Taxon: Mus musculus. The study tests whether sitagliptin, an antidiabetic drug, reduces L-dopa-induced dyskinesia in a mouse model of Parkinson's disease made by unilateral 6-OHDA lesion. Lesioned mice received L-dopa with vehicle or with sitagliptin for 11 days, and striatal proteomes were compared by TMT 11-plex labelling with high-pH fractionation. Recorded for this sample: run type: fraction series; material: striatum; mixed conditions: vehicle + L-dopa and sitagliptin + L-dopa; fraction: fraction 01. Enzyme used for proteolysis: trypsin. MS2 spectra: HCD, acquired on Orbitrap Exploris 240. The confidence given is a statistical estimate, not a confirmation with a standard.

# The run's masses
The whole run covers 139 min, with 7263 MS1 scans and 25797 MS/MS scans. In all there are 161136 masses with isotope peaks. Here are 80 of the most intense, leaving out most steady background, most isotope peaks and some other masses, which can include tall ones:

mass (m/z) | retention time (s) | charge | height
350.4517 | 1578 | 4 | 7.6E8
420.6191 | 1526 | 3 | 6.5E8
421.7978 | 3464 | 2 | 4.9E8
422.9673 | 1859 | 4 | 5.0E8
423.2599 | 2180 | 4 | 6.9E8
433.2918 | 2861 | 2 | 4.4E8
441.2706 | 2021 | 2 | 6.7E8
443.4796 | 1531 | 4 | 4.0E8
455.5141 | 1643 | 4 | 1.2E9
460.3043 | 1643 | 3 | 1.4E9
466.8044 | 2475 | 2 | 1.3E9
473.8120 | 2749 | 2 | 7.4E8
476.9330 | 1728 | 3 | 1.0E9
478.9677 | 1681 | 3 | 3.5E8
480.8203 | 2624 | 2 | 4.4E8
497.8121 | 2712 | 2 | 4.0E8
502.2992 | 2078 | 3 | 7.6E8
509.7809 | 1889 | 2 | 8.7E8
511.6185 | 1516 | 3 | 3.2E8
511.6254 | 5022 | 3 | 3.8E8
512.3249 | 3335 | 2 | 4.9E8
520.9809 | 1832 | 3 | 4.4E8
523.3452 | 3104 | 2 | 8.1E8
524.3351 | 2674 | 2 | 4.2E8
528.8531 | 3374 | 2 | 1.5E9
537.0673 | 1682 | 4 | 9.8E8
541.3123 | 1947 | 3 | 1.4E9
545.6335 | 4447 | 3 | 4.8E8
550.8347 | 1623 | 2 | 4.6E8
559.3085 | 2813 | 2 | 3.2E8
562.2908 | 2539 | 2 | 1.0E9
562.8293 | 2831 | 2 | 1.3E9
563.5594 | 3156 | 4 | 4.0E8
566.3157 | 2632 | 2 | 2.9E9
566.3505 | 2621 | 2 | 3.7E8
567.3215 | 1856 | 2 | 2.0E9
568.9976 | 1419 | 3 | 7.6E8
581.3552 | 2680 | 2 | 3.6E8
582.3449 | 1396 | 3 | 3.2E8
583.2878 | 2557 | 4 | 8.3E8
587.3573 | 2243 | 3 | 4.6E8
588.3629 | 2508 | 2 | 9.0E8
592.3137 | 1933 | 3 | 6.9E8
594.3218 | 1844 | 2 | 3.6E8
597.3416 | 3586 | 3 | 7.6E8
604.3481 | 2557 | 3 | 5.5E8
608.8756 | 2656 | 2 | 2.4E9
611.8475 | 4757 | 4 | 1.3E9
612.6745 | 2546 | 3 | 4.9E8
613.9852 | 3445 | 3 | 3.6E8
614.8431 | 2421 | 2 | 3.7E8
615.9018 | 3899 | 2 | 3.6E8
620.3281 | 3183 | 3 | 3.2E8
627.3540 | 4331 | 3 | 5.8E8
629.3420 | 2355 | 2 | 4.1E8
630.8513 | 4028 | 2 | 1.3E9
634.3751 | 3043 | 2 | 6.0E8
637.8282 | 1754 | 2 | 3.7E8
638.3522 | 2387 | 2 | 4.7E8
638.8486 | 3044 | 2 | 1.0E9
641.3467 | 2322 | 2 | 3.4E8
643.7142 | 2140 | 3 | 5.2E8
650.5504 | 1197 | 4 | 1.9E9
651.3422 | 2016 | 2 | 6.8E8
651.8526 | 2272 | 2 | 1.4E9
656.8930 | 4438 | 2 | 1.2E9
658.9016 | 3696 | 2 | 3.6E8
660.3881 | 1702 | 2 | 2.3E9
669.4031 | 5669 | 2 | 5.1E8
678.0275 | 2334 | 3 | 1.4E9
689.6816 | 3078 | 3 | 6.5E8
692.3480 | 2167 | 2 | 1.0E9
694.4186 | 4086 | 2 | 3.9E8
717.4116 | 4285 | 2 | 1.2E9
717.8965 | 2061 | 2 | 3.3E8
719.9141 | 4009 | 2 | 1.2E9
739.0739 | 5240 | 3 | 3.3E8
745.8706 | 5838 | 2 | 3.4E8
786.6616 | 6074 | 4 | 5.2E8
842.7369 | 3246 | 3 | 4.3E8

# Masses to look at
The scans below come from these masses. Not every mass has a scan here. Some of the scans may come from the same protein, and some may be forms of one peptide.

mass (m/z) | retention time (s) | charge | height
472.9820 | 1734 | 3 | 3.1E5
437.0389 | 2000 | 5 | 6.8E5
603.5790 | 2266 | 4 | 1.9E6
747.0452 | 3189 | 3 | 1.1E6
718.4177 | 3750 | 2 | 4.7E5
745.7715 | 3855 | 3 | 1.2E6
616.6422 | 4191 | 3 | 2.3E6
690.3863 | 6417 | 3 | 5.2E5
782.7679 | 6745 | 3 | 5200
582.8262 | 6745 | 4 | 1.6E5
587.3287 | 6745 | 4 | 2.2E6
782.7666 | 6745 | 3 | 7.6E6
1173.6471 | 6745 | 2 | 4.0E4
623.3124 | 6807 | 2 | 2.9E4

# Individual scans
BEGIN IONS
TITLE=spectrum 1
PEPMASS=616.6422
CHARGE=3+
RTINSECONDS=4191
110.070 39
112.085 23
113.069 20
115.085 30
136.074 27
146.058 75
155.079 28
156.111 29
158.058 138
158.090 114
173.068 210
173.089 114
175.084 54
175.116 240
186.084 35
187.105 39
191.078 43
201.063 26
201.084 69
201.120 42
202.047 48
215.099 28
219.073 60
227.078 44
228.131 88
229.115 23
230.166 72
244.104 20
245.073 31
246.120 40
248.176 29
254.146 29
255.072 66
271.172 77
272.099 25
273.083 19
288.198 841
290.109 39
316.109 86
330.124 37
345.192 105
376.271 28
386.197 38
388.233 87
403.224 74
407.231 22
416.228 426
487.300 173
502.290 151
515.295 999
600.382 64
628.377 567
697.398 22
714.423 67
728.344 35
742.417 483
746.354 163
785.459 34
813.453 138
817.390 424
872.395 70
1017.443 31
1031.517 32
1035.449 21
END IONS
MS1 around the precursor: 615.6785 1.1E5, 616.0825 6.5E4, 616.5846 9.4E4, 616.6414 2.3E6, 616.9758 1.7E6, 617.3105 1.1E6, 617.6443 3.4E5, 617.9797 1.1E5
Candidate: unknown

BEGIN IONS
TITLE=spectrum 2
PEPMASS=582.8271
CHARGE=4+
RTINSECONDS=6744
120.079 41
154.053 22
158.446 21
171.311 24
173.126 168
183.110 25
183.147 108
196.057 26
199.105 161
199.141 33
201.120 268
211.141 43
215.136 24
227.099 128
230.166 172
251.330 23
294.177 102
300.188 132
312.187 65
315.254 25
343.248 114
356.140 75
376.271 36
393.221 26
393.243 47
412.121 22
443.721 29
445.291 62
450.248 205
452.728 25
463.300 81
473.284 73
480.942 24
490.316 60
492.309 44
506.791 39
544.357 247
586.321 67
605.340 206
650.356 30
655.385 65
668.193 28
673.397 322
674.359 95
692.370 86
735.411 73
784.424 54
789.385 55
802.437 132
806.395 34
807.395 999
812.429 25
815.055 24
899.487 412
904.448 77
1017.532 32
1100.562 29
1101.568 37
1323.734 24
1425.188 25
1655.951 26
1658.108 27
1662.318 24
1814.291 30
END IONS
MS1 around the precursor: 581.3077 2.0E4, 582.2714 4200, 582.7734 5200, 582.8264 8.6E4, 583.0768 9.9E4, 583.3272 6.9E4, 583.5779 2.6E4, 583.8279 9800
Candidate: (+229.16)-LFDSDPITVVLPEEVS(-18.01)K(+229.16), 0.80
Source protein: Clusterin (Clu, Q06890), if the peptide is right
Annotated peaks: {"120.079": "F immonium", "173.126": "TV-CO internal", "183.110": "TV-H2O internal", "183.147": "PI-CO internal", "199.105": "PE-CO internal", "199.141": "VV internal", "201.120": "TV internal", "211.141": "PI internal", "215.136": "IT internal", "227.099": "PE internal", "230.166": "whole tag", "294.177": "PIT-H2O internal", "300.188": "TVV internal", "312.187": "PIT internal", "315.254": "a(1)", "343.248": "b(1)", "356.140": "PEE internal", "376.271": "y(1)", "445.291": "y(2)", "450.248": "y(6)²⁺", "490.316": "b(2)", "506.791": "y(7)²⁺", "544.357": "y(3)", "605.340": "b(3)", "655.385": "y(4)-H2O", "673.397": "y(4)", "674.359": "b(4)-H2O", "692.370": "b(4)", "784.424": "y(5)-H2O", "789.385": "b(5)-H2O", "802.437": "y(5)", "807.395": "b(5)", "899.487": "y(6)", "904.448": "b(6)", "1017.532": "b(7)", "1100.562": "b(8)-H2O", "1101.568": "b(8)-H2O iso1"}

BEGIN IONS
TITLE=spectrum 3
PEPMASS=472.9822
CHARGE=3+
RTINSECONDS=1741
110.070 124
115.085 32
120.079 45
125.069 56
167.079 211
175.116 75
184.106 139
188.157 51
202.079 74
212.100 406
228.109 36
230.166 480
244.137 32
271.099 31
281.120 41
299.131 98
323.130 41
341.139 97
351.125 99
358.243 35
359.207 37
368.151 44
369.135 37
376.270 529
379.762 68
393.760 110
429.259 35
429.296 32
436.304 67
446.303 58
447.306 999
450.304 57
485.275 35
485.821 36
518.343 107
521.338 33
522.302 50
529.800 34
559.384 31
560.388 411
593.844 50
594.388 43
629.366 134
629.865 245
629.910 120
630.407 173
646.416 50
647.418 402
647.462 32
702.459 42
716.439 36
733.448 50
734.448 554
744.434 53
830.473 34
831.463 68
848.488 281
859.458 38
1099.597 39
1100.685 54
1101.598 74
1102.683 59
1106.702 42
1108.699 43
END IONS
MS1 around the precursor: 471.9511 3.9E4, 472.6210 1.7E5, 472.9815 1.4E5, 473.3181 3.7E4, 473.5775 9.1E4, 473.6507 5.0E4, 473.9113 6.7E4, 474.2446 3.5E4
Candidate: (+229.16)-K(+229.16)QALAAK(+229.16), 0.60
Source protein: Ankyrin repeat and KH domain containing 1 (Ankhd1, E9PUR0), if the peptide is right
Annotated peaks: {"230.166": "whole tag", "358.243": "b(2)²⁺", "376.270": "y(1)", "393.760": "b(3)²⁺", "429.296": "y(2)-H2O", "447.306": "y(2)", "450.304": "b(4)²⁺", "485.821": "b(5)²⁺", "518.343": "y(3)", "521.338": "b(6)²⁺", "702.459": "y(5)"}

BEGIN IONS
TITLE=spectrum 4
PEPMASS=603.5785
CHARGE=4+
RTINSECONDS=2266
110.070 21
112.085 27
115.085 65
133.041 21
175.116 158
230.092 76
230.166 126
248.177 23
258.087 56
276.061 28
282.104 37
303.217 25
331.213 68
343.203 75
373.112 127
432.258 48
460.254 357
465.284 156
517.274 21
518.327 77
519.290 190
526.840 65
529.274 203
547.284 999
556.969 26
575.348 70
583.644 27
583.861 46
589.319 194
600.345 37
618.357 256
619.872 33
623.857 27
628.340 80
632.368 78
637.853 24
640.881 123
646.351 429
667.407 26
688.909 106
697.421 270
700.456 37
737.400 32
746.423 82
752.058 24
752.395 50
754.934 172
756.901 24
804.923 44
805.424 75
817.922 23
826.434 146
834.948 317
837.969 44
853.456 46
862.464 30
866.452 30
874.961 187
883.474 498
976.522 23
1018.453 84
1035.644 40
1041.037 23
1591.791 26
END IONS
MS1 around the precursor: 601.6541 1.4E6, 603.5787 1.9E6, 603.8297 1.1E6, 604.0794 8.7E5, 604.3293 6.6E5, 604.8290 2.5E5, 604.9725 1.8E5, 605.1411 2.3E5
Candidate: (+229.16)-TESVPC(+57.02)DINNPVRK(+229.16)PAR, 0.99
Source protein: Kinase suppressor of Ras 2 (Ksr2, Q3UVC0)
Annotated peaks: {"112.085": "R-NH3 immonium", "133.041": "C(cam) immonium", "175.116": "y(1)", "230.092": "PC(+57.02)-CO internal", "230.166": "whole tag", "258.087": "PC(+57.02) internal", "276.061": "C(+57.02)D internal", "303.217": "a(1)", "331.213": "b(1)", "343.203": "y(3)", "373.112": "PC(+57.02)D internal", "432.258": "a(2)", "460.254": "b(2)", "465.284": "y(10)³⁺", "518.327": "y(7)-NH3²⁺", "519.290": "a(3)", "526.840": "y(7)²⁺", "529.274": "b(3)-H2O", "547.284": "b(3)", "556.969": "y(12)³⁺", "575.348": "y(8)-NH3²⁺", "583.861": "y(8)²⁺", "589.319": "y(13)³⁺", "618.357": "a(4)", "628.340": "b(4)-H2O", "632.368": "y(9)-NH3²⁺", "640.881": "y(9)²⁺", "646.351": "b(4)", "688.909": "y(10)-NH3²⁺", "697.421": "y(10)²⁺", "700.456": "y(4)", "746.423": "y(11)-NH3²⁺", "754.934": "y(11)²⁺", "826.434": "y(12)-NH3²⁺", "834.948": "y(12)²⁺", "874.961": "y(13)-NH3²⁺", "883.474": "y(13)²⁺", "976.522": "y(15)²⁺", "1018.453": "b(7)", "1035.644": "y(7)-NH3", "1041.037": "y(16)²⁺"}

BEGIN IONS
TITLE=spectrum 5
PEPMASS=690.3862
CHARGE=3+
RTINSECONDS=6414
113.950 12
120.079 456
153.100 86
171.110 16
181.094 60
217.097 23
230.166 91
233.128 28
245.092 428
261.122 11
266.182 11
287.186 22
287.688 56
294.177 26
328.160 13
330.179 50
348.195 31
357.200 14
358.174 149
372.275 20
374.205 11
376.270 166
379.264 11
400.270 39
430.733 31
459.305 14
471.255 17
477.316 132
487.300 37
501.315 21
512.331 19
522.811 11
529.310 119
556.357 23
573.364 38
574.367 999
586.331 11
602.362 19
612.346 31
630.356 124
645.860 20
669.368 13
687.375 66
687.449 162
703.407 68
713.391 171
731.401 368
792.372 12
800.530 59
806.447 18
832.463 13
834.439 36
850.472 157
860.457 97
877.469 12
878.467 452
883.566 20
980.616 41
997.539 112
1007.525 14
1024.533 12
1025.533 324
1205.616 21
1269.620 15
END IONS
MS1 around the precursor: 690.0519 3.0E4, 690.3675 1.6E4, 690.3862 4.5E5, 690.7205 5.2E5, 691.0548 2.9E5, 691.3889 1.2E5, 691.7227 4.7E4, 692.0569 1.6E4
Candidate: (+229.16)-GLETTFFPM(+15.99)ILPTK(+229.16), 0.99
Source protein: Phosphorylase b kinase regulatory subunit alpha, liver isoform (Phka2, Q8BWJ3)
Annotated peaks: {"120.079": "F immonium", "217.097": "PM(+15.99)-CO internal", "230.166": "whole tag", "233.128": "M(+15.99)I-CO internal", "245.092": "PM(+15.99) internal", "261.122": "M(+15.99)I internal", "287.186": "b(1)", "287.688": "y(3)²⁺", "358.174": "PM(+15.99)I internal", "372.275": "a(2)", "374.205": "M(+15.99)IL internal", "376.270": "y(1)", "400.270": "b(2)", "459.305": "y(2)-H2O", "471.255": "PM(+15.99)IL internal", "477.316": "y(2)", "501.315": "a(3)", "522.811": "y(7)²⁺", "529.310": "b(3)", "556.357": "y(3)-H2O", "574.367": "y(3)", "602.362": "a(4)", "612.346": "b(4)-H2O", "630.356": "b(4)", "687.449": "y(4)", "703.407": "a(5)", "713.391": "b(5)-H2O", "731.401": "b(5)", "800.530": "y(5)", "850.472": "a(6)", "860.457": "b(6)-H2O", "878.467": "b(6)", "883.566": "y(6)-CH4SO", "980.616": "y(7)-CH4SO", "997.539": "a(7)", "1007.525": "b(7)-H2O", "1025.533": "b(7)", "1205.616": "b(9)-CH4SO", "1269.620": "b(9)"}

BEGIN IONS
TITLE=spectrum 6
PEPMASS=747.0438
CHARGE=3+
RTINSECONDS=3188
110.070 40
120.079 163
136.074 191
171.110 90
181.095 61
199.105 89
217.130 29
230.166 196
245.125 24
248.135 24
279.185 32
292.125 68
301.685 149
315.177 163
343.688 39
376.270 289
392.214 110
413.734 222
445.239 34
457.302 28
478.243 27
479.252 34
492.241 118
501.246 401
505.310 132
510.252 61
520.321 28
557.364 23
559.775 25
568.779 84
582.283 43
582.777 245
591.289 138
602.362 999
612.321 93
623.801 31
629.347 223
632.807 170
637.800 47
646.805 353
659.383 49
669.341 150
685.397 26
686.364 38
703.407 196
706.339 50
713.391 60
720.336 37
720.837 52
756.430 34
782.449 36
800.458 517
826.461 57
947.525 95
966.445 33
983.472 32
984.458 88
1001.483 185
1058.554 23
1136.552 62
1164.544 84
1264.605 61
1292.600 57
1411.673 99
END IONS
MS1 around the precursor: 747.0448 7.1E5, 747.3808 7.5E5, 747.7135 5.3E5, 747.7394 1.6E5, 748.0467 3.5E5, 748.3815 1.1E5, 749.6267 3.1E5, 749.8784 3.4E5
Candidate: (+229.16)-ARGDGPW(+31.99)YQFPTPEK(+229.16), 0.90
Source protein: NADH dehydrogenase [ubiquinone] 1 beta subcomplex subunit 5, mitochondrial (Ndufb5, Q9CQH3)
Annotated peaks: {"120.079": "F immonium", "136.074": "Y immonium", "171.110": "PT-CO internal", "181.095": "PT-H2O internal", "199.105": "PT internal", "217.130": "FP-CO internal", "230.166": "whole tag", "245.125": "FP internal", "292.125": "YQ internal", "301.685": "y(3)²⁺", "315.177": "b(4)²⁺", "343.688": "b(5)²⁺", "376.270": "y(1)", "392.214": "b(6)²⁺", "457.302": "b(2)", "492.241": "b(7)-H2O²⁺", "501.246": "b(7)²⁺", "505.310": "y(2)", "582.777": "b(8)²⁺", "602.362": "y(3)", "612.321": "b(4)-NH3", "629.347": "b(4)", "637.800": "b(9)-H2O²⁺", "646.805": "b(9)²⁺", "669.341": "b(5)-NH3", "685.397": "y(4)-H2O", "686.364": "b(5)", "703.407": "y(4)", "720.336": "b(10)²⁺", "720.837": "b(10)²⁺ iso1", "782.449": "y(5)-H2O", "800.458": "y(5)", "947.525": "y(6)", "983.472": "b(7)-H2O", "984.458": "b(7)-NH3", "1001.483": "b(7)", "1058.554": "y(7)-NH3", "1136.552": "a(8)", "1164.544": "b(8)", "1264.605": "a(9)", "1292.600": "b(9)"}

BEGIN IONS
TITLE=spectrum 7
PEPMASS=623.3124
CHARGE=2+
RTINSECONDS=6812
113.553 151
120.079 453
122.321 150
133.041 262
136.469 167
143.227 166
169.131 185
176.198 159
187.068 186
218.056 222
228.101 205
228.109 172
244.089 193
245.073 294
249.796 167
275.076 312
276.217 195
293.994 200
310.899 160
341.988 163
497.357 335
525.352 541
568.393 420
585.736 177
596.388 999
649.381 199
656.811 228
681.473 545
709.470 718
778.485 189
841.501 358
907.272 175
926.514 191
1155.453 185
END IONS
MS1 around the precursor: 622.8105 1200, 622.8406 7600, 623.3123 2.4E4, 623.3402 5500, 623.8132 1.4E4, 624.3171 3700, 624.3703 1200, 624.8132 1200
Candidate: unidentified

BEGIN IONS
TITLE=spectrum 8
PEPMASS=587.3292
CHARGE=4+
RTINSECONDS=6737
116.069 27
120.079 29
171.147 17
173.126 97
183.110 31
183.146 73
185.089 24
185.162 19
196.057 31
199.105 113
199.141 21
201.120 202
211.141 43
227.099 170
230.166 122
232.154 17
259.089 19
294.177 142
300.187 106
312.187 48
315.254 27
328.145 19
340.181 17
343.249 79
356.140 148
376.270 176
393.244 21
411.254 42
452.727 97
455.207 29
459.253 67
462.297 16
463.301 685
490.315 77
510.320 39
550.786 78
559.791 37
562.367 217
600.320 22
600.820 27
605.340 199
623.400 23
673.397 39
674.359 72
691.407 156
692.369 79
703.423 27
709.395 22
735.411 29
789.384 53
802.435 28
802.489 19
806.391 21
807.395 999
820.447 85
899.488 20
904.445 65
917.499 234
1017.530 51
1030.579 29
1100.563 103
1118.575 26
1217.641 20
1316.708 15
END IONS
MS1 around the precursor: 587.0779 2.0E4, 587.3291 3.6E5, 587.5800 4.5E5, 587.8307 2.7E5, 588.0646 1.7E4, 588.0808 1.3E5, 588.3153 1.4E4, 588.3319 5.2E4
Candidate: (+229.16)-LFDSDPITVVLPEEVSK(+229.16), 0.99
Source protein: Clusterin (Clu, Q06890)
Annotated peaks: {"120.079": "F immonium", "171.147": "VV-CO internal", "173.126": "TV-CO internal", "183.110": "TV-H2O internal", "183.146": "PI-CO internal", "199.105": "PE-CO internal", "199.141": "VV internal", "201.120": "TV internal", "211.141": "PI internal", "227.099": "PE internal", "230.166": "whole tag", "232.154": "y(2)²⁺", "259.089": "EE internal", "294.177": "PIT-H2O internal", "300.187": "TVV internal", "312.187": "PIT internal", "315.254": "a(1)", "340.181": "LPE internal", "343.249": "b(1)", "356.140": "PEE internal", "376.270": "y(1)", "411.254": "PITV internal", "455.207": "PEEV internal", "459.253": "y(6)²⁺", "463.301": "y(2)", "490.315": "b(2)", "510.320": "PITVV internal", "562.367": "y(3)", "605.340": "b(3)", "623.400": "PITVVL internal", "673.397": "y(4)-H2O", "674.359": "b(4)-H2O", "691.407": "y(4)", "692.369": "b(4)", "789.384": "b(5)-H2O", "802.435": "y(5)-H2O", "807.395": "b(5)", "820.447": "y(5)", "899.488": "y(6)-H2O", "904.445": "b(6)", "917.499": "y(6)", "1017.530": "b(7)", "1030.579": "y(7)", "1100.563": "b(8)-H2O", "1118.575": "b(8)", "1217.641": "b(9)", "1316.708": "b(10)"}

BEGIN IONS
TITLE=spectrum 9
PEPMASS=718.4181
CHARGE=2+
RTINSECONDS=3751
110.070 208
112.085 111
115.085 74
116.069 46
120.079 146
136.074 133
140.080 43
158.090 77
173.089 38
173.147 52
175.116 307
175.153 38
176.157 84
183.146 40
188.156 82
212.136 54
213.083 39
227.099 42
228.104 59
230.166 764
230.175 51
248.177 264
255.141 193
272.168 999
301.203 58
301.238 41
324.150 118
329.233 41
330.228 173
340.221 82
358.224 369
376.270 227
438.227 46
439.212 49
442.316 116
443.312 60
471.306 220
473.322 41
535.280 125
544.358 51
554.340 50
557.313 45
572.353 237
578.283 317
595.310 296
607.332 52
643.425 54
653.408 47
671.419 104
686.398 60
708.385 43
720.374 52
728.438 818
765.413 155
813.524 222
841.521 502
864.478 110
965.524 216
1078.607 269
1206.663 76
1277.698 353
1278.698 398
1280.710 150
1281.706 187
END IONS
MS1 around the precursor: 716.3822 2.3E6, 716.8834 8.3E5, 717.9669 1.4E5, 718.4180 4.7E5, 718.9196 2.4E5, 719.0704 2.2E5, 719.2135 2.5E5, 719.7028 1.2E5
Candidate: (+229.16)-QLTVGLPPEPR, 0.99
Source protein: Phosphorylase b kinase regulatory subunit alpha, liver isoform (Phka2, Q8BWJ3)
Annotated peaks: {"112.085": "R-NH3 immonium", "158.090": "y(1)-NH3", "175.116": "y(1)", "227.099": "PE internal", "230.166": "whole tag", "255.141": "y(2)-NH3", "272.168": "y(2)", "324.150": "PPE internal", "330.228": "a(1)", "358.224": "b(1)", "443.312": "a(2)", "471.306": "b(2)", "544.358": "a(3)", "554.340": "b(3)-H2O", "572.353": "b(3)", "578.283": "y(5)-NH3", "595.310": "y(5)", "643.425": "a(4)", "653.408": "b(4)-H2O", "671.419": "b(4)", "728.438": "b(5)", "765.413": "y(7)", "813.524": "a(6)", "841.521": "b(6)", "864.478": "y(8)", "965.524": "y(9)", "1078.607": "y(10)"}

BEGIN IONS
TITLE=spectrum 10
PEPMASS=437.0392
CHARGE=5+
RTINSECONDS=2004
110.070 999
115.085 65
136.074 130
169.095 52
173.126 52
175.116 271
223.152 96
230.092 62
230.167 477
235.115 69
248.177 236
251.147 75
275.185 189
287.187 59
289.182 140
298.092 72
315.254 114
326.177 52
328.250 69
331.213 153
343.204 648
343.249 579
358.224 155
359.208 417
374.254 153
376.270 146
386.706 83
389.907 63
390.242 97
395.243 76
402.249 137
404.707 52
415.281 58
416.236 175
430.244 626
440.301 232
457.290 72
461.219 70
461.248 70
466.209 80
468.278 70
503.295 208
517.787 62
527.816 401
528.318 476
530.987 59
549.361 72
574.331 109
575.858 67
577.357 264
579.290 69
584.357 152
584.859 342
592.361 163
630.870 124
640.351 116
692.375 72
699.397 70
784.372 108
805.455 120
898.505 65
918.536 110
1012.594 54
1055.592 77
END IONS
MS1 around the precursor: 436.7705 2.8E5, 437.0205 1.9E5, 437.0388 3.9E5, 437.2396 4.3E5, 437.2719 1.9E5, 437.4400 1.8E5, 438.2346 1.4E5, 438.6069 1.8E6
Candidate: (+229.16)-EAPPC(+57.02)HLLIIHRGDPAR, 0.99
Source protein: Kinase suppressor of Ras 2 (Ksr2, Q3UVC0)
Annotated peaks: {"110.070": "H immonium", "175.116": "y(1)", "230.167": "whole tag", "326.177": "y(3)-NH3", "331.213": "a(1)", "343.204": "y(3)", "359.208": "b(1)", "402.249": "a(2)", "404.707": "y(7)²⁺", "430.244": "b(2)", "461.219": "b(6)²⁺", "461.248": "y(8)²⁺", "466.209": "HRGD internal", "517.787": "y(9)²⁺", "574.331": "y(10)²⁺", "630.870": "y(11)²⁺", "699.397": "y(12)²⁺", "784.372": "b(5)"}

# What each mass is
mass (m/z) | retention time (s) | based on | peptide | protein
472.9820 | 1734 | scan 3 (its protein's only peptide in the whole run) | (+229.16)-K(+229.16)QALAAK(+229.16) (uncertain) | Ankhd1, if the peptide is right (rests on one peptide)
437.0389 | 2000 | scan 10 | (+229.16)-EAPPC(+57.02)HLLIIHRGDPAR | Ksr2
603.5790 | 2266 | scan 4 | (+229.16)-TESVPC(+57.02)DINNPVRK(+229.16)PAR | Ksr2
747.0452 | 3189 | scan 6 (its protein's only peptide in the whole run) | (+229.16)-ARGDGPW(+31.99)YQFPTPEK(+229.16) | Ndufb5 (rests on one peptide)
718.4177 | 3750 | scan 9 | (+229.16)-QLTVGLPPEPR | Phka2
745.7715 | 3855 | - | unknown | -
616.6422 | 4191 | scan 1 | unknown | -
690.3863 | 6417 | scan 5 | (+229.16)-GLETTFFPM(+15.99)ILPTK(+229.16) | Phka2
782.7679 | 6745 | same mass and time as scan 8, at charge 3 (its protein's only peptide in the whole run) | (+229.16)-LFDSDPITVVLPEEVSK(+229.16) | Clu (rests on one peptide)
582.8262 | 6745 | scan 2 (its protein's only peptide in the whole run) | (+229.16)-LFDSDPITVVLPEEVS(-18.01)K(+229.16) (uncertain) | Clu, if the peptide is right (rests on one peptide)
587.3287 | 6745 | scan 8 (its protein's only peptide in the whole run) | (+229.16)-LFDSDPITVVLPEEVSK(+229.16) | Clu (rests on one peptide)
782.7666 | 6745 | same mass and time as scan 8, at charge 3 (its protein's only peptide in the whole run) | (+229.16)-LFDSDPITVVLPEEVSK(+229.16) | Clu (rests on one peptide)
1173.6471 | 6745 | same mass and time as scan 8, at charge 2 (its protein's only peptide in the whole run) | (+229.16)-LFDSDPITVVLPEEVSK(+229.16) | Clu (rests on one peptide)
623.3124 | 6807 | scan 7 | unknown | -

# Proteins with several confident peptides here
- Scans 4 and 10: 2 peptides of Kinase suppressor of Ras 2 (Ksr2, Q3UVC0). These scans cover residues 453-469 and 473-489 of its 951 residues.
- Scans 5 and 9: 2 peptides of Phosphorylase b kinase regulatory subunit alpha, liver isoform (Phka2, Q8BWJ3). These scans cover residues 708-721 and 850-860 of its 1235 residues.